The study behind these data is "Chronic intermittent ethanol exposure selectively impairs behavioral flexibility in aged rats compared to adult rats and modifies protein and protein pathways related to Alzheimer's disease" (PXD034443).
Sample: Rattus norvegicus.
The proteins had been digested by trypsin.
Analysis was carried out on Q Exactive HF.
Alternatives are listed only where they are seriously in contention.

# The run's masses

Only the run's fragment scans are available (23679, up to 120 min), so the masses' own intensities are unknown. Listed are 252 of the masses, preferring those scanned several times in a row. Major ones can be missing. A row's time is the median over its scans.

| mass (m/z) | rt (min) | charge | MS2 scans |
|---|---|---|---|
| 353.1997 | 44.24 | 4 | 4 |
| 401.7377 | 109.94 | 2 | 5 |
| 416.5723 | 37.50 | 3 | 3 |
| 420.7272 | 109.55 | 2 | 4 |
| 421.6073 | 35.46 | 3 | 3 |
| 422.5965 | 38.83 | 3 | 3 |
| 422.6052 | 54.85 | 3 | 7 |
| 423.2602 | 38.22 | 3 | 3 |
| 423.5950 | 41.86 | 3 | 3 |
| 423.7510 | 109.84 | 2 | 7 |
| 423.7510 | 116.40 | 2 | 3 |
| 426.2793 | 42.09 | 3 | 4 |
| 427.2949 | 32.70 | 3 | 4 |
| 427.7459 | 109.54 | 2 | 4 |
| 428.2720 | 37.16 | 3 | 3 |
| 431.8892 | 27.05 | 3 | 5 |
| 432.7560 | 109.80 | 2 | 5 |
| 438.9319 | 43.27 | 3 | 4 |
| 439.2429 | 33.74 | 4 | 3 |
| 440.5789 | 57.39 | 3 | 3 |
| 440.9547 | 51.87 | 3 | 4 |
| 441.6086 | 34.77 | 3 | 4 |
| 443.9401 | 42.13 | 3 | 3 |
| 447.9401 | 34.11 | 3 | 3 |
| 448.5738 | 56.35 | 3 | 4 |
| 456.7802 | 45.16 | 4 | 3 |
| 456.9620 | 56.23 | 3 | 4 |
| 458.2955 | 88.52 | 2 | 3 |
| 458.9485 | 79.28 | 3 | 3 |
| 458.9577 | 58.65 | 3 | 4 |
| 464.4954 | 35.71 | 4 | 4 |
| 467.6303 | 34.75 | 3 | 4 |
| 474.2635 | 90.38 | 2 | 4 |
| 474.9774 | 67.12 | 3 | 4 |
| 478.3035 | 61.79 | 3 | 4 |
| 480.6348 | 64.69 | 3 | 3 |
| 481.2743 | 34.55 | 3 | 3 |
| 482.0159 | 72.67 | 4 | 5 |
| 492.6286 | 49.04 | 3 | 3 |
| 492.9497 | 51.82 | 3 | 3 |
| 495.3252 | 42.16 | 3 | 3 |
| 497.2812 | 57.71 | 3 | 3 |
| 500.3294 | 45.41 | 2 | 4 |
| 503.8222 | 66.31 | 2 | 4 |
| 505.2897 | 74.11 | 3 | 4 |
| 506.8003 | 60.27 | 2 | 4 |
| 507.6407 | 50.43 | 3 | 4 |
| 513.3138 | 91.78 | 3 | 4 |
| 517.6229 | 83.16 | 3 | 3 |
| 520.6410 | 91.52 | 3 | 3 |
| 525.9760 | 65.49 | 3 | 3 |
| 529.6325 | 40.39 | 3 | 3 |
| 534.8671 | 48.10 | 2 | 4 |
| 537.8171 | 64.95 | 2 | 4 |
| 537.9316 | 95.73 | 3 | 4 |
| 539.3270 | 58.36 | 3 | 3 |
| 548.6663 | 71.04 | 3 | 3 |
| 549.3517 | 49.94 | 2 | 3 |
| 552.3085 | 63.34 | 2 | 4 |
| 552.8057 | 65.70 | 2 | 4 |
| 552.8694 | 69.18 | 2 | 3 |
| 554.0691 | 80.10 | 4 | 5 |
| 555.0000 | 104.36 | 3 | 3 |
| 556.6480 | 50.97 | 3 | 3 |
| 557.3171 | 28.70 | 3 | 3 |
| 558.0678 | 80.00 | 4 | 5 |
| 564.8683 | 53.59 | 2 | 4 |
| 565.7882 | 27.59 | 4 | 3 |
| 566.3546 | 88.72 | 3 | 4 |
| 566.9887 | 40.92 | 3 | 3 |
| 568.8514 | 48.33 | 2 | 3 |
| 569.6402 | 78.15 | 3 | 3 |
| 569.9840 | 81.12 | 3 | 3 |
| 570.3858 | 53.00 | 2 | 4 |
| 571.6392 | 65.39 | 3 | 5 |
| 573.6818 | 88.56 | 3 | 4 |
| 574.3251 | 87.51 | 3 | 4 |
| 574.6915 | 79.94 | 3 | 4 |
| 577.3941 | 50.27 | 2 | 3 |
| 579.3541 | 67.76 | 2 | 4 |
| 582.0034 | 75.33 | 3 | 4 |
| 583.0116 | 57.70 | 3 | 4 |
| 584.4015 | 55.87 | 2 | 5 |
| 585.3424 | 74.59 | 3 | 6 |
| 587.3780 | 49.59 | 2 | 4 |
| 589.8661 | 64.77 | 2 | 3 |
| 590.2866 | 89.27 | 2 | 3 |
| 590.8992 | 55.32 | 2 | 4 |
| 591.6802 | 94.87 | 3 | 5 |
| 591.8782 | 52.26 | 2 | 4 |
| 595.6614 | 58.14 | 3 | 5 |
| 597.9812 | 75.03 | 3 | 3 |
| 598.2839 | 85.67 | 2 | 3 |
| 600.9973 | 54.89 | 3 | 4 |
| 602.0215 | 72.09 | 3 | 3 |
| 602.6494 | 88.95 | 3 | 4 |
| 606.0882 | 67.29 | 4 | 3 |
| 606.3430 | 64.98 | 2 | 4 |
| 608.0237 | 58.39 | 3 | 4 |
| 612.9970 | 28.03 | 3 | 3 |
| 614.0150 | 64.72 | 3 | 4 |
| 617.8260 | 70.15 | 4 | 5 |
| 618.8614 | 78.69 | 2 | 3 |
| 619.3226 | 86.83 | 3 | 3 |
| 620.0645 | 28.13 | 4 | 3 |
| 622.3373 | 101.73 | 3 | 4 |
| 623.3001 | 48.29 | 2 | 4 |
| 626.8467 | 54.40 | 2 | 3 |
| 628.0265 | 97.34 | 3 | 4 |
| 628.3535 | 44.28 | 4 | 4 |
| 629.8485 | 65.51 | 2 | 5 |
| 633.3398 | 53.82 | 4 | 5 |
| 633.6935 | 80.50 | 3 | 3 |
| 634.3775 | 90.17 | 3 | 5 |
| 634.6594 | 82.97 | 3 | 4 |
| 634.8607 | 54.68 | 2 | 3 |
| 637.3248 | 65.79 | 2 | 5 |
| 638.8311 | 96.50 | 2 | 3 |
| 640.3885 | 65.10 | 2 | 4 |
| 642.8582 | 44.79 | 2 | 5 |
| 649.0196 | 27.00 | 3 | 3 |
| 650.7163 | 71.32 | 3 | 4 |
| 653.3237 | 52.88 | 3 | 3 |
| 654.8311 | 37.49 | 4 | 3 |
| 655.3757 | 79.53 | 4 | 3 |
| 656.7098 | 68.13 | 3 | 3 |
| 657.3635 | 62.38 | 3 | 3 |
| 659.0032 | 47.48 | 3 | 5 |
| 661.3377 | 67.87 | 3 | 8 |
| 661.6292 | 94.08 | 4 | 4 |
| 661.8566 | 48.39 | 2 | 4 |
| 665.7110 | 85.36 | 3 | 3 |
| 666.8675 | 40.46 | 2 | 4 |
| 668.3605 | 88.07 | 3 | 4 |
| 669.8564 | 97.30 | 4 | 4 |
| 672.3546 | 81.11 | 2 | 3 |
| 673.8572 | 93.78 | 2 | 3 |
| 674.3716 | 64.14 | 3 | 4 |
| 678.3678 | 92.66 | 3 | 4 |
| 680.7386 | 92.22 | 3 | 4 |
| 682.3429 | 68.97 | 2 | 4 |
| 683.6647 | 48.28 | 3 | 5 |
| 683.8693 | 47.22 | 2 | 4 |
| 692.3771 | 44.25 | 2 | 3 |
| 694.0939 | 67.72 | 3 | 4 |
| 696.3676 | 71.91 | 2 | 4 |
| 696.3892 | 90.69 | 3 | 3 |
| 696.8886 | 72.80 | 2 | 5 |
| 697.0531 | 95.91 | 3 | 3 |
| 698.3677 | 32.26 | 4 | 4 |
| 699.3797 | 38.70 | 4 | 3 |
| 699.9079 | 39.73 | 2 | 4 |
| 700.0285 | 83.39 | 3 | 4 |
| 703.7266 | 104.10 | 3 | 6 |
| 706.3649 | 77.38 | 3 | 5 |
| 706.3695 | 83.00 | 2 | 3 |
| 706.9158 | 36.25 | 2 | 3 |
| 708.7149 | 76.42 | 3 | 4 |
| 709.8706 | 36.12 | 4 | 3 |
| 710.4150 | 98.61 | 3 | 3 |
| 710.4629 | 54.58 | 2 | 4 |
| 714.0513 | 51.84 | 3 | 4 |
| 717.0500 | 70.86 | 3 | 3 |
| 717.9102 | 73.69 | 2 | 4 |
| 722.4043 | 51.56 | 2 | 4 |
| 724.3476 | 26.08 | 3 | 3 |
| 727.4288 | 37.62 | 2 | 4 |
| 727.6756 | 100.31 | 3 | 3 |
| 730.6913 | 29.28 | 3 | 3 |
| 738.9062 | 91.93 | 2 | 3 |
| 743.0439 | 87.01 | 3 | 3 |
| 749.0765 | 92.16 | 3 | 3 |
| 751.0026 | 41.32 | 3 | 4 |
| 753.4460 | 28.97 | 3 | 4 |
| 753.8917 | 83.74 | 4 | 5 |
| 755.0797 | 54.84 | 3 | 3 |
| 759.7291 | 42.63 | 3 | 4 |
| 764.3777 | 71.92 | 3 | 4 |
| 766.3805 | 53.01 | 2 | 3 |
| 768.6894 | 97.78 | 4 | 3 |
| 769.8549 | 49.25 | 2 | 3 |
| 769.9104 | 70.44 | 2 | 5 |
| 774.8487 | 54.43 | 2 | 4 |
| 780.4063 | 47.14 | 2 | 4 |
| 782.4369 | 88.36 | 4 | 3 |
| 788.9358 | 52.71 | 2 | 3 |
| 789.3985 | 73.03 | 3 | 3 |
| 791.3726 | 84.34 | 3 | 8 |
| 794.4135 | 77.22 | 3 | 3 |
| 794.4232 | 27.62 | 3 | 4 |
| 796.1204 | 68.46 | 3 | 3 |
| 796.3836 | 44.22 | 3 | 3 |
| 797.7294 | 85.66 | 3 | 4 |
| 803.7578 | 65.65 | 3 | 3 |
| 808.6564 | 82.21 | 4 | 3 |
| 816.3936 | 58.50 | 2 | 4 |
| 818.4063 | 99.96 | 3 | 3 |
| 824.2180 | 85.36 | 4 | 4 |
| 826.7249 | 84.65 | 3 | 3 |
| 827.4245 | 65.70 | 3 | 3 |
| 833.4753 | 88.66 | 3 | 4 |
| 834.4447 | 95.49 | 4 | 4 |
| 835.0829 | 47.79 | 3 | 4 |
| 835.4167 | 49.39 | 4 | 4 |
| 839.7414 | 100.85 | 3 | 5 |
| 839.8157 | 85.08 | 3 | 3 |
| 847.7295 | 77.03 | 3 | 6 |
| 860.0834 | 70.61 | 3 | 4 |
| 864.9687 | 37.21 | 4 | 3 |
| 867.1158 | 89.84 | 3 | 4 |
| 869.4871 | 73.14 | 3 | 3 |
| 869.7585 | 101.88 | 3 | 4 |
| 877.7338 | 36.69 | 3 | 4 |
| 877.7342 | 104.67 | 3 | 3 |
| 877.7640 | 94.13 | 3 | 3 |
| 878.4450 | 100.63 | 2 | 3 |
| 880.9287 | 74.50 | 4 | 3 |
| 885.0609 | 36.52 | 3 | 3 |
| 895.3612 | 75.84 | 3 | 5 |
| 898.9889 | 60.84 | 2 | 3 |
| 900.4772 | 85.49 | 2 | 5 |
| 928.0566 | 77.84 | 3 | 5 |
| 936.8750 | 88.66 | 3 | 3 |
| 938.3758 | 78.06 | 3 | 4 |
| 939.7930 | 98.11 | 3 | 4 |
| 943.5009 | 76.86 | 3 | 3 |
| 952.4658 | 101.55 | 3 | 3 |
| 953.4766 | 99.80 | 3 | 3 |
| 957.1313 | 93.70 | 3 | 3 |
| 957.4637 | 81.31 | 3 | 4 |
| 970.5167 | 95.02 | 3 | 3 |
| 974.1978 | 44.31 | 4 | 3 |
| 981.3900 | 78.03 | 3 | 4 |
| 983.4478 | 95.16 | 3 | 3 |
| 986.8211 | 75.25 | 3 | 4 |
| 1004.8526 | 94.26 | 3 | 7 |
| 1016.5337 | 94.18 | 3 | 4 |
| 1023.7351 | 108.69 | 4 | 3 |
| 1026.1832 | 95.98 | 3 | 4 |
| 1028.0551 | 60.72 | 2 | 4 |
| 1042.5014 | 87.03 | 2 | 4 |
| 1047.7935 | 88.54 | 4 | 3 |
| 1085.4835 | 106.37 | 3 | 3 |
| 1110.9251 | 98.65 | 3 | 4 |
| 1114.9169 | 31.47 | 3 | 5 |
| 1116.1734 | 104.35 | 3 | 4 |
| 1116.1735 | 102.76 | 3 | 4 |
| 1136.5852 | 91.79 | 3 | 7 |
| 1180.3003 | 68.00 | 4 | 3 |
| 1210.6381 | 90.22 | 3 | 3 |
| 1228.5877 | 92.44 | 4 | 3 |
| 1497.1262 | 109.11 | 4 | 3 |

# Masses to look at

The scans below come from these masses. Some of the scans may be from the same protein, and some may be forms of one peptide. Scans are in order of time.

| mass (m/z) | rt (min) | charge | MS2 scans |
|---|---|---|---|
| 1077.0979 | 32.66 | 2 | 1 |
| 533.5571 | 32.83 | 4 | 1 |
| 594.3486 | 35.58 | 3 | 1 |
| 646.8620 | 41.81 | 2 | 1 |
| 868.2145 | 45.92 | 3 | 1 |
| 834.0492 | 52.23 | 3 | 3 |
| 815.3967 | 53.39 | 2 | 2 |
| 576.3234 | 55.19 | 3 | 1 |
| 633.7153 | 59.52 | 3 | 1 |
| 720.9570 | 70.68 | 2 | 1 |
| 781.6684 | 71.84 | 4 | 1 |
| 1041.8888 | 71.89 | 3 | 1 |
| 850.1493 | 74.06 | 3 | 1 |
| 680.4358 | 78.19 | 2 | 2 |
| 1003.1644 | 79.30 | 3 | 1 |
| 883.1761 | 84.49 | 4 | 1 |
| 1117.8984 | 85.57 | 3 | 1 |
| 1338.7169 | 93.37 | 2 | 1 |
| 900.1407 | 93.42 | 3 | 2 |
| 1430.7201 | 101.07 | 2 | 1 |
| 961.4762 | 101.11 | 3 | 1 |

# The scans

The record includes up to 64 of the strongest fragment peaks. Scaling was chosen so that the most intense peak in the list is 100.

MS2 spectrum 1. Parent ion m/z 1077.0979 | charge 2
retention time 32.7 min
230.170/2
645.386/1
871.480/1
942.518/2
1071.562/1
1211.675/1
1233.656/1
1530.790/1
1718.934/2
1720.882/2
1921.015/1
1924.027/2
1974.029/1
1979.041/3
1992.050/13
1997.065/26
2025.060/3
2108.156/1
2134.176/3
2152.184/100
Sequence: [+304.2071]-ESK[+304.2071]EEAPEATK[+304.2071] plus a sodium ion in place of a proton (+21.982 Da), site not determined
Estimated confidence: tentative, 40%
Not ruled out: anything else - tentative, 60%
Marked peaks: 942.518 is y6; 1530.790 is b8; 871.480 is y5; 1071.562 is y7; 1211.675 is b5

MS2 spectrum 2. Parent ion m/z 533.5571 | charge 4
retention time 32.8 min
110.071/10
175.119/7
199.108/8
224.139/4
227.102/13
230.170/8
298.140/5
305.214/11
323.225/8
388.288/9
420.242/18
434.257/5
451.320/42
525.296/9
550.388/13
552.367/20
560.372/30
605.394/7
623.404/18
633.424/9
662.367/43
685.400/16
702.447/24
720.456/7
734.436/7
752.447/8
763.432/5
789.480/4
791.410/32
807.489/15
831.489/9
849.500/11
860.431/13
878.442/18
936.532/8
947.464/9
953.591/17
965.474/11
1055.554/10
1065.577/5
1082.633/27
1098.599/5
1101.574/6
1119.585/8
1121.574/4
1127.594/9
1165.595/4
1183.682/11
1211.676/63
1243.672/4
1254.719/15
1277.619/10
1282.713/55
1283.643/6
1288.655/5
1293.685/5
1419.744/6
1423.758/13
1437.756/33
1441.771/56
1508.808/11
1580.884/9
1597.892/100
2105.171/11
Sequence: [+304.2071]-ESK[+304.2071]EEAPEATK[+304.2071]
Estimated confidence: confident, 99%
Marked peaks: 1211.676 is b5; 1282.713 is b6; 451.320 is y1; 1082.633 is b4; 552.367 is y2; 623.404 is y3; 953.591 is b3; 1254.719 is a6; 1508.808 is b8; 305.214 is whole tag; 1183.682 is a5; 849.500 is y5; 525.296 is y7++; 831.489 is y5-H2O; 752.447 is y4; 734.436 is y4-H2O; 605.394 is y3-H2O; 434.257 is b1; 298.140 is int. EAP

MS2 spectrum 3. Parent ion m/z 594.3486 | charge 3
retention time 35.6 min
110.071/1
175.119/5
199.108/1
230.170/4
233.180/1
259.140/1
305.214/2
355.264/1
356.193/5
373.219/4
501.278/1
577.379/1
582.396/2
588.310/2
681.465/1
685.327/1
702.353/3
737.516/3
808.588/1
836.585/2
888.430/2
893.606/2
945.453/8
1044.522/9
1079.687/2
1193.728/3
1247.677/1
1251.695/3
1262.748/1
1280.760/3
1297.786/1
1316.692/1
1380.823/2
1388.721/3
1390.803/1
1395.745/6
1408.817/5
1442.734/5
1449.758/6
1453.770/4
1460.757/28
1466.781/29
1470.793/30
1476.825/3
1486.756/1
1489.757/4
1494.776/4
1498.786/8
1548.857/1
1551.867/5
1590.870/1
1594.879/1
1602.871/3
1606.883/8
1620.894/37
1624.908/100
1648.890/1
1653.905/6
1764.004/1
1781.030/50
Sequence: [+304.2071]-K[+304.2071]VGWNSQPTR
Estimated confidence: confident, 99%
Marked peaks: 1781.030 is precursor; 1044.522 is y9; 945.453 is y8; 1408.817 is b7; 175.119 is y1; 356.193 is y3-NH3; 373.219 is y3; 1193.728 is b5; 1280.760 is b6; 737.516 is b1; 702.353 is y6; 888.430 is y7; 588.310 is y5; 893.606 is b3; 1380.823 is a7; 836.585 is b2; 305.214 is whole tag; 1079.687 is b4; 685.327 is y6-NH3; 1390.803 is b7-H2O; 501.278 is y4; 1262.748 is b6-H2O; 259.140 is y2-NH3; 808.588 is a2

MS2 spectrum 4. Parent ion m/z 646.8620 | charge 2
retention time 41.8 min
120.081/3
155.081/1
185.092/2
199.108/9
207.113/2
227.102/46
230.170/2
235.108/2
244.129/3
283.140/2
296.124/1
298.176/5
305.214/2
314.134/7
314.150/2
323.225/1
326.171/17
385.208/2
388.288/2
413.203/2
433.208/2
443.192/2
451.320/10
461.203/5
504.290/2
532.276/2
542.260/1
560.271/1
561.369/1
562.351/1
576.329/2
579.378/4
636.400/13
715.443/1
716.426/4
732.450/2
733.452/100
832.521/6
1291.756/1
Sequence: FSPEVPGQK[+304.2071]
Estimated confidence: confident, 99%
Marked peaks: 733.452 is y4; 227.102 is int. PE; 326.171 is int. PEV; 636.400 is y3; 451.320 is y1; 199.108 is int. PE-CO; 314.134 is int. SPE; 832.521 is y5; 461.203 is b4; 579.378 is y2; 716.426 is y4-NH3; 120.081 is immonium F; 413.203 is int. SPEV; 433.208 is a4; 207.113 is a2; 314.150 is b3-H2O; 235.108 is b2; 305.214 is whole tag; 443.192 is b4-H2O; 185.092 is int. SP; 532.276 is a5; 283.140 is int. PGQ; 542.260 is b5-H2O; 560.271 is b5; 296.124 is int. SPE-H2O; 562.351 is y2-NH3; 155.081 is int. PG; 561.369 is y2-H2O; 715.443 is y4-H2O

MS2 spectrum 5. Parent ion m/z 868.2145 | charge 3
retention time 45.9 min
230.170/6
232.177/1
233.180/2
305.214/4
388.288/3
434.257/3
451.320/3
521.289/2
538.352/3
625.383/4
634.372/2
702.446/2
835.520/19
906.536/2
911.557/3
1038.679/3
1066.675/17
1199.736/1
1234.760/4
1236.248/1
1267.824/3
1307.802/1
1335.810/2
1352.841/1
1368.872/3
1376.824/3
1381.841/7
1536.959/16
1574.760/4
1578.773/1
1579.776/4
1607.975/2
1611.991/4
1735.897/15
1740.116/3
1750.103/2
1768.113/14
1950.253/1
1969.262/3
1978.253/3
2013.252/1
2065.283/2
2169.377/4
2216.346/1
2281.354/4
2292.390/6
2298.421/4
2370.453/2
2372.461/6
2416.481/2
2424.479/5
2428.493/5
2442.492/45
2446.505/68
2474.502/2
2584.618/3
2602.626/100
Sequence: [+304.2071]-ESLK[+304.2071]PATK[+304.2071]PLSSK[+304.2071]
Estimated confidence: confident, 99%
Marked peaks: 2602.626 is precursor; 835.520 is y5; 1066.675 is b4; 1536.959 is y9; 1768.113 is b8; 625.383 is y3; 2169.377 is y12; 1234.760 is b6; 305.214 is whole tag; 1740.116 is a8; 1969.262 is y10; 434.257 is b1; 1267.824 is y6; 1978.253 is b10; 1368.872 is y7; 451.320 is y1; 538.352 is y2; 1038.679 is a4; 634.372 is b3; 1335.810 is b7; 702.446 is int. K[+304.2071]PAT; 2065.283 is b11; 1750.103 is b8-H2O; 521.289 is b2; 1950.253 is a10

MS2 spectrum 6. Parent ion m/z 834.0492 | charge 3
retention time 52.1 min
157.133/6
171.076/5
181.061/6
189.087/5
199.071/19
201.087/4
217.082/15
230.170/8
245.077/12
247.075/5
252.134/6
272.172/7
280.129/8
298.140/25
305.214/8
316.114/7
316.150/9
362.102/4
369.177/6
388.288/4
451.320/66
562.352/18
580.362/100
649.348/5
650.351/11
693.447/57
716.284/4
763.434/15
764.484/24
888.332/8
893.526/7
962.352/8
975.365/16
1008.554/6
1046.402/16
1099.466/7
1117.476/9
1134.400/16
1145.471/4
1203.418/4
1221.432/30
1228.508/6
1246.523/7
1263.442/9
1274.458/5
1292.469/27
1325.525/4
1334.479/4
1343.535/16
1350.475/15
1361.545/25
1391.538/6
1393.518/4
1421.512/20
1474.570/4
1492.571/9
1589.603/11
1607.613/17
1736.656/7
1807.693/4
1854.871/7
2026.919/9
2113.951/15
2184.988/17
Sequence: ESVASGDDRAEEDMDEALEK[+304.2071]
Estimated confidence: confident, 99%
Marked peaks: 580.362 is y2; 451.320 is y1; 693.447 is y3; 1361.545 is b13; 298.140 is b3-H2O; 764.484 is y4; 199.071 is b2-H2O; 562.352 is y2-H2O; 1607.613 is b15; 2184.988 is y17; 1343.535 is b13-H2O; 2113.951 is y16; 217.082 is b2; 245.077 is int. ED; 1589.603 is b15-H2O; 1117.476 is b11; 316.150 is b3; 2026.919 is y15; 305.214 is whole tag; 1246.523 is b12; 893.526 is y5; 1854.871 is y13; 1736.656 is b16; 316.114 is int. DEA; 1099.466 is b11-H2O; 1008.554 is y6; 1228.508 is b12-H2O; 369.177 is b4-H2O; 189.087 is a2; 247.075 is int. DM; 1474.570 is b14-H2O; 1807.693 is b17; 362.102 is int. DMD; 201.087 is int. AE

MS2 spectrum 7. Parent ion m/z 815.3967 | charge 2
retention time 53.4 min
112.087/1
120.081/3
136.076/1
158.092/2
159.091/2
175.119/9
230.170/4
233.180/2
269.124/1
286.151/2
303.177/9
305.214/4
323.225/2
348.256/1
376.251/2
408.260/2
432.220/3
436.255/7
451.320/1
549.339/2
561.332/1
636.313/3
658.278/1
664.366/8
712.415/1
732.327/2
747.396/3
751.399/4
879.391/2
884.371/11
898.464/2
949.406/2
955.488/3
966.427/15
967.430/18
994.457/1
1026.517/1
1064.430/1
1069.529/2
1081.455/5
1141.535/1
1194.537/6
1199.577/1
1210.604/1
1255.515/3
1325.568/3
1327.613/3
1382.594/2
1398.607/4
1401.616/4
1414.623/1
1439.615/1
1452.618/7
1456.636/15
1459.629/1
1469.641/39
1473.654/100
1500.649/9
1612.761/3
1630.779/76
Sequence: [+304.2071]-MIDSFGNEEQR
Estimated confidence: confident, 99%
Marked peaks: 967.430 is y8 13C; 966.427 is y8; 175.119 is y1; 303.177 is y2; 664.366 is b3; 436.255 is b1; 1194.537 is y10; 1081.455 is y9; 305.214 is whole tag; 751.399 is b4; 432.220 is y3; 955.488 is b6; 120.081 is immonium F; 1327.613 is b9; 408.260 is a1; 1069.529 is b7; 549.339 is b2; 286.151 is y2-NH3; 898.464 is b5; 732.327 is y6; 879.391 is y7; 158.092 is y1-NH3; 949.406 is y8-NH3; 658.278 is y5-NH3; 1064.430 is y9-NH3; 112.087 is immonium R-NH3

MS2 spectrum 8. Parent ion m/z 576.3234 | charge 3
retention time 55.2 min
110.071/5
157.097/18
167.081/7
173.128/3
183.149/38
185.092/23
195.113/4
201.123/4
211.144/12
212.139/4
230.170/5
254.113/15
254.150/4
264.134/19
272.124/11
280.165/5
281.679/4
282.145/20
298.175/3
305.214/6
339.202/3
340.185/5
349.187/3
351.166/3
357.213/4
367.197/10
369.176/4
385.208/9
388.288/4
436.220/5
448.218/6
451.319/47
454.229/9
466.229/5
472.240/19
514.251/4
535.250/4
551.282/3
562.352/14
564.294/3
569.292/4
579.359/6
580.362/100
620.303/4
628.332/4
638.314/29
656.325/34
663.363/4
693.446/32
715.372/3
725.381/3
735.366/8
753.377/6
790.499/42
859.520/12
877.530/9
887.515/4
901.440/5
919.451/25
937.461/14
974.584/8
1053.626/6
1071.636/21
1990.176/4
Sequence: SPSLSPSPPSPIEK[+304.2071]
Estimated confidence: fairly confident, 95%
Marked peaks: 580.362 is y2; 451.319 is y1; 790.499 is y4; 183.149 is int. PI-CO; 656.325 is b7; 693.446 is y3; 638.314 is b7-H2O; 919.451 is b10-H2O; 185.092 is b2; 1071.636 is y7; 282.145 is int. PSP; 264.134 is int. PSP-H2O; 472.240 is b5; 157.097 is a2; 254.113 is b3-H2O; 562.352 is y2-H2O; 937.461 is b10; 859.520 is y5-H2O; 211.144 is int. PI; 272.124 is b3; 367.197 is b4-H2O; 385.208 is b4; 877.530 is y5; 454.229 is b5-H2O; 974.584 is y6; 735.366 is b8-H2O; 167.081 is b2-H2O; 305.214 is whole tag; 1053.626 is y7-H2O; 753.377 is b8; 466.229 is int. PSPPS; 280.165 is int. PSL-H2O; 340.185 is int. PIE; 569.292 is b6; 369.176 is int. SPSP; 663.363 is y10-NH3++; 201.123 is int. SL; 281.679 is y2-H2O++; 357.213 is a4; 628.332 is a7; 195.113 is int. PP; 551.282 is b6-H2O; 298.175 is int. PSL; 173.128 is int. SL-CO; 725.381 is a8

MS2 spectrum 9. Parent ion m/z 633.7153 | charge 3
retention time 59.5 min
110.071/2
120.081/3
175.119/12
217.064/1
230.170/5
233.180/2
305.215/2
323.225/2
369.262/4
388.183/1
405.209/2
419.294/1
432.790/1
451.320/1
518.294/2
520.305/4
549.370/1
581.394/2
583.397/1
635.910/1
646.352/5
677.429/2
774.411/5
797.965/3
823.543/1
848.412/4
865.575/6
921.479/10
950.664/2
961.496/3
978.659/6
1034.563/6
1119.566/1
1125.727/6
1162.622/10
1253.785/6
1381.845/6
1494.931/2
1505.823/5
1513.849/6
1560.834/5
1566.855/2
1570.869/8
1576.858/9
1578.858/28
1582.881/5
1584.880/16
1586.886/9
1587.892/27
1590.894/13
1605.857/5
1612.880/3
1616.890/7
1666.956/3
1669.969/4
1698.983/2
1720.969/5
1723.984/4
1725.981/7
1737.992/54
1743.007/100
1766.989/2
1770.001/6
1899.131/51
Sequence: [+304.2071]-K[+304.2071]QIFQQLTER
Estimated confidence: confident, 99%
Marked peaks: 1899.131 is precursor; 175.119 is y1; 921.479 is y7; 1162.622 is y9; 978.659 is b3; 865.575 is b2; 1253.785 is b5; 1381.845 is b6; 1125.727 is b4; 1034.563 is y8; 646.352 is y5; 774.411 is y6; 369.262 is b1++; 120.081 is immonium F; 518.294 is y4; 950.664 is a3; 305.215 is whole tag; 1494.931 is b7; 405.209 is y3; 388.183 is y3-NH3
Probably mixed in: [+304.2071]-SGAIM[+15.9949]SALSDTEIQR (3+, m/z 633.67): 520.305 is b3; 848.412 is y7; 961.496 is y8; 1119.566 is y10

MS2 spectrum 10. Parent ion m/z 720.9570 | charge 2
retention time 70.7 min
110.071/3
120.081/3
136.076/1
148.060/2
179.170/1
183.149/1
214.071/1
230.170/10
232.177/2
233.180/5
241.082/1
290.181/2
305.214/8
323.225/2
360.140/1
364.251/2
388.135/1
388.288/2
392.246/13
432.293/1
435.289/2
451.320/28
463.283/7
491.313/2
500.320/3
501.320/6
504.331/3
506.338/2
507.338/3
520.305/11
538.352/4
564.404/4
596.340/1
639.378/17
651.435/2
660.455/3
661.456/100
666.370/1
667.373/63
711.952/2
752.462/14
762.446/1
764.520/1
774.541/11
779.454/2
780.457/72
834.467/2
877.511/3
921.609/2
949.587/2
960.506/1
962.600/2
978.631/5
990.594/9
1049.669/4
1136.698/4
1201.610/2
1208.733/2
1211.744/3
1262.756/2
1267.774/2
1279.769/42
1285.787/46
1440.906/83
Sequence: [+304.2071]-SAGFIPIK[+304.2071]
Estimated confidence: confident, 99%
Marked peaks: 661.456 is y3; 1440.906 is precursor; 780.457 is b5; 667.373 is b4; 451.320 is y1; 639.378 is a4; 752.462 is a5; 392.246 is b1; 774.541 is y4; 520.305 is b3; 990.594 is b7; 305.214 is whole tag; 463.283 is b2; 978.631 is y6; 564.404 is y2; 1049.669 is y7; 120.081 is immonium F; 877.511 is b6; 921.609 is y5; 364.251 is a1; 962.600 is a7; 711.952 is precursor-H2O++; 435.289 is a2; 762.446 is b5-H2O

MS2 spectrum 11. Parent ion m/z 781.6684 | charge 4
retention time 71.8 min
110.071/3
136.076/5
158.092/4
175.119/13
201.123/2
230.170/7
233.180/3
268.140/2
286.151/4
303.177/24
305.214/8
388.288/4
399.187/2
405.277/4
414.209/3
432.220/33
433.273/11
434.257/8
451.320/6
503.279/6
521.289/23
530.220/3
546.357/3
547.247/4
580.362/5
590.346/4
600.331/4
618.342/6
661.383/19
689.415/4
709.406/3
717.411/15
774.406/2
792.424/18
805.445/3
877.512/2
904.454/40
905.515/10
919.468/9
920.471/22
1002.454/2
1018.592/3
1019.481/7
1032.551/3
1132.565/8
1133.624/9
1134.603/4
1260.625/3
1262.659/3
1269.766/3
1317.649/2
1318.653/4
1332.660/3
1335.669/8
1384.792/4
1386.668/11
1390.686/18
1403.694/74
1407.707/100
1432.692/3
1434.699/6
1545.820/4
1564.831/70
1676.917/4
Sequence: [+304.2071]-ESPVSDLTSDLYQDK[+304.2071]QEEK[+304.2071]
Estimated confidence: confident, 99%
Marked peaks: 521.289 is b2; 717.411 is b4; 919.468 is b6; 305.214 is whole tag; 434.257 is b1; 1335.669 is b10; 451.320 is y1; 503.279 is b2-H2O; 618.342 is b3; 136.076 is immonium Y; 580.362 is y2; 689.415 is a4; 1384.792 is y6; 590.346 is a3; 600.331 is b3-H2O; 709.406 is y3; 1032.551 is b7; 1269.766 is y5; 1317.649 is b10-H2O

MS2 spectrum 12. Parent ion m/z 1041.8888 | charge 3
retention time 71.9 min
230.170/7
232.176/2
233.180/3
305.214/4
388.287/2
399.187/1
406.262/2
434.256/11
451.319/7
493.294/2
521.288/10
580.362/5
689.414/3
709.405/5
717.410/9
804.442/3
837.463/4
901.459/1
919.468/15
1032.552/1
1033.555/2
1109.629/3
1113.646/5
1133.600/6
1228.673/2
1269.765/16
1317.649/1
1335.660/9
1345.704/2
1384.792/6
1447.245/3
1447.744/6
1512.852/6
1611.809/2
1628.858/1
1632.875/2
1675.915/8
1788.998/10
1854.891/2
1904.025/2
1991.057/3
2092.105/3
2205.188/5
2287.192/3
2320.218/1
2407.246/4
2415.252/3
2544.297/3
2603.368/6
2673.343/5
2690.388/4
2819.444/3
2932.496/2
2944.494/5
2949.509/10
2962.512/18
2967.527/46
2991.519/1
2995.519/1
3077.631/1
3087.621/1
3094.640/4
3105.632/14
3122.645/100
Same neutral mass as scan 11, at another charge and at about the same time. The peaks in common include scan 11's b6, b7, b10, y1, y2, y3, y5 and y6.
Sequence: [+304.2071]-ESPVSDLTSDLYQDK[+304.2071]QEEK[+304.2071]
Estimated confidence: confident, 99%
Marked peaks: 1269.765 is y5; 919.468 is b6; 434.256 is b1; 521.288 is b2; 1788.998 is y9; 717.410 is b4; 1335.660 is b10; 1675.915 is y8; 451.319 is y1; 1384.792 is y6; 1133.600 is b8; 2603.368 is y17; 1512.852 is y7; 2205.188 is y13; 709.405 is y3; 2673.343 is b18; 580.362 is y2; 2407.246 is y15; 305.214 is whole tag; 2690.388 is y18; 837.463 is y4; 1991.057 is y11; 804.442 is b5; 2415.252 is b16; 2544.297 is b17; 2092.105 is y12; 2287.192 is b15; 689.414 is a4; 1854.891 is b14; 1904.025 is y10; 1611.809 is b12; 493.294 is a2; 406.262 is a1; 1345.704 is y18++; 2320.218 is y14; 399.187 is int. PVSD; 901.459 is b6-H2O; 1032.552 is b7; 1317.649 is b10-H2O

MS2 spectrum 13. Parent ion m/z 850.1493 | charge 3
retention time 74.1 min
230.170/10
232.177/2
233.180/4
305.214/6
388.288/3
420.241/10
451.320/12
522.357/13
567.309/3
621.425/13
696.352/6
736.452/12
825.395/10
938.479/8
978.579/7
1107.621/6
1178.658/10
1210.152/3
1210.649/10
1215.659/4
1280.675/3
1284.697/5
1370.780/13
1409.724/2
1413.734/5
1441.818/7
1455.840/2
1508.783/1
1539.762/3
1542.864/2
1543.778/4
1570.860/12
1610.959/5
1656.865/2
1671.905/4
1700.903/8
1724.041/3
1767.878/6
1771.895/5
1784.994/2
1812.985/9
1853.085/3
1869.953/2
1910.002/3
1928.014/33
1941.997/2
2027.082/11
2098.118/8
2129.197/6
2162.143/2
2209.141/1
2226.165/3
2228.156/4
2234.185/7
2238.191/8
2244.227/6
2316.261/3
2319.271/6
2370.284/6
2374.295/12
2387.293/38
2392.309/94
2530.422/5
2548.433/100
Sequence: [+304.2071]-DFEELK[+304.2071]AEEIDVAK[+304.2071]
Estimated confidence: confident, 99%
Marked peaks: 2548.433 is precursor; 1928.014 is b11; 522.357 is y2; 621.425 is y3; 1370.780 is b6; 451.320 is y1; 1570.860 is b8; 736.452 is y4; 2027.082 is b12; 1178.658 is y8; 420.241 is b1; 825.395 is b4; 1812.985 is b10; 2098.118 is b13; 938.479 is b5; 978.579 is y6; 1441.818 is b7; 2129.197 is y13; 696.352 is b3; 1107.621 is y7; 305.214 is whole tag; 1610.959 is y9; 1853.085 is y11; 1724.041 is y10; 1910.002 is b11-H2O; 567.309 is b2; 1542.864 is a8; 1784.994 is a10

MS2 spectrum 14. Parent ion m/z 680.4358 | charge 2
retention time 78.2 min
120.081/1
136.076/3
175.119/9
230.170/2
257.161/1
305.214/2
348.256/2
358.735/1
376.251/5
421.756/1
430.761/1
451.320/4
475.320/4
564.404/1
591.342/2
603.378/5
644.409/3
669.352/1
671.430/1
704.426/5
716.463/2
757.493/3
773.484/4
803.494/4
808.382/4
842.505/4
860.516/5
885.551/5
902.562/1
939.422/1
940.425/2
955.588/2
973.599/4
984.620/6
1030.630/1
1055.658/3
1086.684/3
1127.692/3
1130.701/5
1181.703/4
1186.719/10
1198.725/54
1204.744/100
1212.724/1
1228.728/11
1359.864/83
Sequence: [+304.2071]-AVQLGSLLVR
Estimated confidence: confident, 99%
Marked peaks: 1359.864 is precursor; 175.119 is y1; 984.620 is y9; 603.378 is b3; 860.516 is b6; 376.251 is b1; 885.551 is y8; 773.484 is b5; 842.505 is b6-H2O; 475.320 is b2; 973.599 is b7; 757.493 is y7; 644.409 is y6; 1086.684 is b8; 716.463 is b4; 305.214 is whole tag; 955.588 is b7-H2O; 348.256 is a1; 257.161 is y2-NH3; 671.430 is precursor-H2O++

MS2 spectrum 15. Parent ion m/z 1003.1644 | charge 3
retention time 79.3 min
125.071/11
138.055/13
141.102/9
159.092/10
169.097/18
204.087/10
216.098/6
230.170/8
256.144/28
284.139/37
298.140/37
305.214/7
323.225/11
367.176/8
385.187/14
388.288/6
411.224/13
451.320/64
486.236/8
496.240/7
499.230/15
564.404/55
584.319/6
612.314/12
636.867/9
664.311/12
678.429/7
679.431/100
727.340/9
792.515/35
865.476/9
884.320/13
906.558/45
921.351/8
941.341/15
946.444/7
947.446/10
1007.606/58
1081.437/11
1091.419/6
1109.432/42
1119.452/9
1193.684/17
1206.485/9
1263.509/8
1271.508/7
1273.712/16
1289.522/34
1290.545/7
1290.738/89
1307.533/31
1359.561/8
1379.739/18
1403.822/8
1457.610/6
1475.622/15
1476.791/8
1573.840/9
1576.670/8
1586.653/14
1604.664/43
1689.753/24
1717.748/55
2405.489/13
Sequence: TSGPDEC[+57.0215]HGPAPTPAELPWTNIDLK[+304.2071]
Estimated confidence: confident, 99%
Marked peaks: 679.431 is y3; 1290.738 is y8; 451.320 is y1; 1007.606 is y6; 564.404 is y2; 1717.748 is b17; 906.558 is y5; 1604.664 is b16; 1109.432 is b11; 298.140 is int. PAE; 284.139 is int. PW; 792.515 is y4; 1289.522 is b13-H2O; 1307.533 is b13; 256.144 is int. PW-CO; 1689.753 is a17; 169.097 is int. PA; 1193.684 is y7; 1273.712 is y8-NH3; 499.230 is int. PWTN; 941.341 is b9; 1475.622 is b15; 385.187 is int. PWT; 1586.653 is b16-H2O; 884.320 is b8; 411.224 is int. PAEL; 612.314 is int. PWTNI; 1081.437 is a11; 159.092 is immonium W; 727.340 is int. PWTNID; 636.867 is y8-H2O++; 1206.485 is b12; 141.102 is int. PA-CO; 1403.822 is y9; 1576.670 is a16; 367.176 is int. PWT-H2O; 305.214 is whole tag; 496.240 is int. PTPAE; 1457.610 is b15-H2O; 216.098 is int. TN; 1091.419 is b11-H2O

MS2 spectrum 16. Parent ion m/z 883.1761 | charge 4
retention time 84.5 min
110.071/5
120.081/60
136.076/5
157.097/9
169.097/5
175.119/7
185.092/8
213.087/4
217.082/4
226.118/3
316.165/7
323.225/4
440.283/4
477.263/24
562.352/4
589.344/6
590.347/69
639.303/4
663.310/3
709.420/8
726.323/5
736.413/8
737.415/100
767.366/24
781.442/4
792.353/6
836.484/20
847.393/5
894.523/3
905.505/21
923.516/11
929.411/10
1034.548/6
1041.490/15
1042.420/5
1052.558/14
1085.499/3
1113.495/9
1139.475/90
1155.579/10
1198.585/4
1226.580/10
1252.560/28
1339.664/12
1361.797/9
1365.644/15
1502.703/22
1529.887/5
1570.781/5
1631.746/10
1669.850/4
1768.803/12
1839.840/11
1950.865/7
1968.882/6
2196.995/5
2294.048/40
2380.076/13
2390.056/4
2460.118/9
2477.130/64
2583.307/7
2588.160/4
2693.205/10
Sequence: [+304.2071]-GDIFVSEPSPDLEAHEHLLPC[+57.0215]DQMFWR
Estimated confidence: confident, 99%
Marked peaks: 737.415 is b4; 1139.475 is y8; 590.347 is b3; 120.081 is immonium F; 2294.048 is y18; 1252.560 is y9; 767.366 is y5; 477.263 is b2; 1502.703 is y11; 905.505 is b6-H2O; 836.484 is b5; 1365.644 is y10; 1041.490 is y16++; 1052.558 is b7; 1768.803 is y13; 923.516 is b6; 1839.840 is y14; 1631.746 is y12; 2460.118 is y20-H2O; 157.097 is int. PS-CO; 709.420 is a4; 185.092 is int. PS; 1950.865 is y15-H2O; 175.119 is y1; 1034.548 is b7-H2O; 1968.882 is y15; 2196.995 is y17; 110.071 is immonium H; 1042.420 is y7; 639.303 is y4; 217.082 is int. SE; 562.352 is a3; 213.087 is int. PD; 663.310 is int. PDLEAH

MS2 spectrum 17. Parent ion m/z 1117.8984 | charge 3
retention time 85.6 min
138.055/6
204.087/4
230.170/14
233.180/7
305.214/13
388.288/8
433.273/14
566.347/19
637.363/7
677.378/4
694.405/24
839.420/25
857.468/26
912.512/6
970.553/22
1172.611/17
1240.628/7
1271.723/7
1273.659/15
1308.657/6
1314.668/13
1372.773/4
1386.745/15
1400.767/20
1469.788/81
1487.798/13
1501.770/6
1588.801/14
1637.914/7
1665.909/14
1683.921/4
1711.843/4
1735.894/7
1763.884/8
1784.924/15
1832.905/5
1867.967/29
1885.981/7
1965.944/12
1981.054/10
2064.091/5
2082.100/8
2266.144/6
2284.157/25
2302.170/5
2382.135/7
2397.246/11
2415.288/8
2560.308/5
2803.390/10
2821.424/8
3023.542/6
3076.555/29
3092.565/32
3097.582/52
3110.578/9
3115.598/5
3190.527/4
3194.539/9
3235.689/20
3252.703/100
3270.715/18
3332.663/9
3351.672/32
Sequence: [+304.2071]-QGFSDK[+304.2071]ES[+79.9663]PVSDLTSDLYQDK[+304.2071]
Estimated confidence: fairly confident, 95%
Marked peaks: 1469.788 is b8-H3PO4; 3351.672 is precursor; 1867.967 is b12-H3PO4; 857.468 is y4; 839.420 is b5; 2284.157 is b16-H3PO4; 694.405 is y3; 970.553 is y5; 1400.767 is b7; 566.347 is y2; 1172.611 is y7; 1784.924 is y13; 1273.659 is y8; 1386.745 is y9; 1665.909 is b10-H3PO4; 1588.801 is y11; 433.273 is b1; 305.214 is whole tag; 1965.944 is b12; 2397.246 is b17-H3PO4; 2803.390 is b20-H3PO4; 1981.054 is b13-H3PO4; 2082.100 is b14-H3PO4; 2821.424 is y20-H3PO4; 1763.884 is b10; 2415.288 is y16-H3PO4; 1271.723 is b6; 2382.135 is b16; 637.363 is b3; 1735.894 is a10; 1501.770 is y10; 2560.308 is b18-H3PO4; 1832.905 is b11-H2O; 677.378 is y3-NH3; 1372.773 is a7

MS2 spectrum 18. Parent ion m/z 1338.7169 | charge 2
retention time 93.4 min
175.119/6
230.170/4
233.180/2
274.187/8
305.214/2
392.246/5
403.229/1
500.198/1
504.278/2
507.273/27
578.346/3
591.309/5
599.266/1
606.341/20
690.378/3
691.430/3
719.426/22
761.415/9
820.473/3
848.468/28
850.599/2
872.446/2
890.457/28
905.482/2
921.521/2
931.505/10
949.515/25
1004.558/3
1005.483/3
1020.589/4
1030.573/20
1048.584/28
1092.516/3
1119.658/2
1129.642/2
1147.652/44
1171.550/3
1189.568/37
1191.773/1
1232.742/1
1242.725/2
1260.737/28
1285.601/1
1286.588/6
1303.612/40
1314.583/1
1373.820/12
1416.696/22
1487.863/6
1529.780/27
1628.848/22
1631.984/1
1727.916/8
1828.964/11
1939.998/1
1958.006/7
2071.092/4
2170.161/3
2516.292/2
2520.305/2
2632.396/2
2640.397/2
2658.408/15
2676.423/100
Sequence: [+304.2071]-SDVLETVVLINPSDEAVSTEVR
Estimated confidence: confident, 99%
Marked peaks: 2676.423 is precursor; 1147.652 is b8; 1303.612 is y12; 1189.568 is y11; 1048.584 is b7; 848.468 is b5; 890.457 is y8; 1260.737 is b9; 1529.780 is y14; 507.273 is b2; 949.515 is b6; 1416.696 is y13; 1628.848 is y15; 719.426 is b4; 606.341 is b3; 1030.573 is b7-H2O; 1373.820 is b10; 1828.964 is y17; 931.505 is b6-H2O; 761.415 is y7; 1727.916 is y16; 274.187 is y2; 1958.006 is y18; 175.119 is y1; 1487.863 is b11; 1286.588 is y12-NH3; 392.246 is b1; 591.309 is y5; 2071.092 is y19; 1020.589 is a7; 1171.550 is y11-H2O; 1092.516 is y10; 2170.161 is y20; 578.346 is a3; 820.473 is a5; 1005.483 is y9; 690.378 is y6; 691.430 is a4; 305.214 is whole tag; 872.446 is y8-H2O; 1129.642 is b8-H2O; 921.521 is a6; 1119.658 is a8; 504.278 is y4; 1242.725 is b9-H2O; 599.266 is int. PSDEAV; 1232.742 is a9; 500.198 is int. PSDEA; 1939.998 is y18-H2O; 1285.601 is y12-H2O; 403.229 is y3

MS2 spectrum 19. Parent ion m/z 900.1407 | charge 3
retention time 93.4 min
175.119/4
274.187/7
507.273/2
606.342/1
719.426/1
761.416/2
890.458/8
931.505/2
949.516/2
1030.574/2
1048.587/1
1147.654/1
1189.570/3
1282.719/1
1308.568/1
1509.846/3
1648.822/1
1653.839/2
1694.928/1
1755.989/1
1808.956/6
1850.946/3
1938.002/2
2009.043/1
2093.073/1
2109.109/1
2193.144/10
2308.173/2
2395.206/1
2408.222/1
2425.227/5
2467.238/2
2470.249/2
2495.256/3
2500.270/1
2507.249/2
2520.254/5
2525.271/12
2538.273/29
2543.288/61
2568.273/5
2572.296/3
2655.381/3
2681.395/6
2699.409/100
Sequence: no confident match

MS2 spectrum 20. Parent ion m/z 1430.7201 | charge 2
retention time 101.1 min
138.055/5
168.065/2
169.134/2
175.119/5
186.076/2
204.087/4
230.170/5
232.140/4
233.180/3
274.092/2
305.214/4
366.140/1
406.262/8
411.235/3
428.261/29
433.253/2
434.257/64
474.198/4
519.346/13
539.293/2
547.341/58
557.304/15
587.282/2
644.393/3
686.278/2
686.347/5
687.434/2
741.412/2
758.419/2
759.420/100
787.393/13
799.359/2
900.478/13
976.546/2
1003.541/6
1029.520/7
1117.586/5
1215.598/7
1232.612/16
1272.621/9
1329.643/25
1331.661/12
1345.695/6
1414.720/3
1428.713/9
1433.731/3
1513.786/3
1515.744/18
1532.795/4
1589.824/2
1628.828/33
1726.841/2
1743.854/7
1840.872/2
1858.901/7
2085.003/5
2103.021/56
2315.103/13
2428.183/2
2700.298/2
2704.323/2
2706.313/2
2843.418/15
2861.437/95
Sequence: [+304.2071]-ELPDPFNDLSVGGWEITEEPVGR
Estimated confidence: confident, 99%
Marked peaks: 759.420 is b4; 434.257 is b1; 547.341 is b2; 1628.828 is y15; 428.261 is y4; 1329.643 is y12; 1515.744 is y14; 1232.612 is b8; 557.304 is y5; 787.393 is y7; 900.478 is y8; 519.346 is a2; 1272.621 is y11; 1428.713 is y13; 406.262 is a1; 1029.520 is y9; 1215.598 is y10; 1743.854 is y16; 1345.695 is b9; 1003.541 is b6; 1117.586 is b7; 686.347 is y6; 175.119 is y1; 2085.003 is y19-NH3; 232.140 is y2; 305.214 is whole tag; 474.198 is int. DPFN; 1414.720 is b10-H2O; 644.393 is b3; 411.235 is y4-NH3; 1513.786 is b11-H2O; 686.278 is int. PDPFND; 1726.841 is y16-NH3; 539.293 is y5-H2O; 741.412 is b4-H2O; 1840.872 is y17-NH3; 587.282 is int. PFNDL

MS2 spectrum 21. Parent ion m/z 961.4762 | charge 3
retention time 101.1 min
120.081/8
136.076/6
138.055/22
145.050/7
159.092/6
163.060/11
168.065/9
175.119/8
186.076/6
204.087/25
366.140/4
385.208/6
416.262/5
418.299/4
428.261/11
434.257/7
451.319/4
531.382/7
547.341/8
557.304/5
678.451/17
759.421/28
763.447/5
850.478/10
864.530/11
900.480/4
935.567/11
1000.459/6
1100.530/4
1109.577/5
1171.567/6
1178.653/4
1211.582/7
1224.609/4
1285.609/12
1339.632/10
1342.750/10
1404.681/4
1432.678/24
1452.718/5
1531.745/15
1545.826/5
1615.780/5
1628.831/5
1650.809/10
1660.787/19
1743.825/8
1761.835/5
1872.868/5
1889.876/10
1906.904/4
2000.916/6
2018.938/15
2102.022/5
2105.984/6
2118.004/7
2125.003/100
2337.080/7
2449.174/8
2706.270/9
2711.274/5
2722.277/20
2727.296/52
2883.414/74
Sequence: [+304.2071]-ELPDPFNDLSVGGWEITEEPVGR + a sodium ion in place of a proton (+21.982 Da) (site open)
Estimated confidence: tentative, 40%
Not ruled out: anything else - tentative, 60%
Marked peaks: 428.261 is y4; 2449.174 is y22; 120.081 is immonium F; 175.119 is y1; 547.341 is b2; 434.257 is b1; 159.092 is immonium W; 1628.831 is y15; 557.304 is y5; 2102.022 is y19; 900.480 is y8

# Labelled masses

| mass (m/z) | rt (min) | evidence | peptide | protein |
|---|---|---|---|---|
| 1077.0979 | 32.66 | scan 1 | [+304.2071]-ESK[+304.2071]EEAPEATK[+304.2071] plus a sodium ion in place of a proton (+21.982 Da), site not determined (only a guess) | Map1b, if the peptide is right |
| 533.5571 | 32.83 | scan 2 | [+304.2071]-ESK[+304.2071]EEAPEATK[+304.2071] | Map1b |
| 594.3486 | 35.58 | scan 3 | [+304.2071]-K[+304.2071]VGWNSQPTR | Acad8 |
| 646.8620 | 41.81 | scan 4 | FSPEVPGQK[+304.2071] | Map1b |
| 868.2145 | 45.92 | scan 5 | [+304.2071]-ESLK[+304.2071]PATK[+304.2071]PLSSK[+304.2071] | Map1b |
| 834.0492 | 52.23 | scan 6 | ESVASGDDRAEEDMDEALEK[+304.2071] | Map1b |
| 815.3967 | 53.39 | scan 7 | [+304.2071]-MIDSFGNEEQR | Acad8 |
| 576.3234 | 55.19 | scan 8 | SPSLSPSPPSPIEK[+304.2071] | Map1b |
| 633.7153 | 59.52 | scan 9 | [+304.2071]-K[+304.2071]QIFQQLTER | Tecpr1 |
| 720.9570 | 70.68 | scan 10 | [+304.2071]-SAGFIPIK[+304.2071] | Map1b |
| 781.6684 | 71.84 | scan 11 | [+304.2071]-ESPVSDLTSDLYQDK[+304.2071]QEEK[+304.2071] | Map1b |
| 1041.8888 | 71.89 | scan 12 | [+304.2071]-ESPVSDLTSDLYQDK[+304.2071]QEEK[+304.2071] | Map1b |
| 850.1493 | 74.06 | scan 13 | [+304.2071]-DFEELK[+304.2071]AEEIDVAK[+304.2071] | Map1b |
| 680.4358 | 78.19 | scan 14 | [+304.2071]-AVQLGSLLVR | Fam120b |
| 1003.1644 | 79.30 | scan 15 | TSGPDEC[+57.0215]HGPAPTPAELPWTNIDLK[+304.2071] | Tecpr1 |
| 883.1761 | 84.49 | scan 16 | [+304.2071]-GDIFVSEPSPDLEAHEHLLPC[+57.0215]DQMFWR | Tecpr1 |
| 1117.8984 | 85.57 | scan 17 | [+304.2071]-QGFSDK[+304.2071]ES[+79.9663]PVSDLTSDLYQDK[+304.2071] | Map1b |
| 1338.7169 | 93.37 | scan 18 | [+304.2071]-SDVLETVVLINPSDEAVSTEVR | Map1b |
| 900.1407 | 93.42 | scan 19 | unassigned | - |
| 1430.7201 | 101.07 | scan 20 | [+304.2071]-ELPDPFNDLSVGGWEITEEPVGR | Tecpr1 |
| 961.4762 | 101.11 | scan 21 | [+304.2071]-ELPDPFNDLSVGGWEITEEPVGR plus a sodium ion in place of a proton (+21.982 Da), site not determined (only a guess) | Tecpr1, if the peptide is right |

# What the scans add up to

- Scans 2, 4, 5, 6, 8, 10, 11, 12, 13, 17 and 18: 10 peptides of Microtubule-associated protein 1B (Map1b, P15205). These scans cover residues 90-98, 104-125, 543-555, 560-570, 832-845, 984-1003, 1248-1261 and 1429-1461 of its 2461 residues. Scan 1 may belong here too.
- Scans 3 and 7: 2 peptides of Isobutyryl-CoA dehydrogenase, mitochondrial (Acad8, A0A8I5ZQL5). These scans cover residues 130-140 and 233-242 of its 413 residues.
- Scans 9, 15, 16 and 20: 4 peptides of Tectonin beta-propeller repeat-containing protein 1 (Tecpr1, Q3ZBA0). These scans cover residues 186-208, 474-498, 585-594 and 743-769 of its 1166 residues. Scan 21 may belong here too.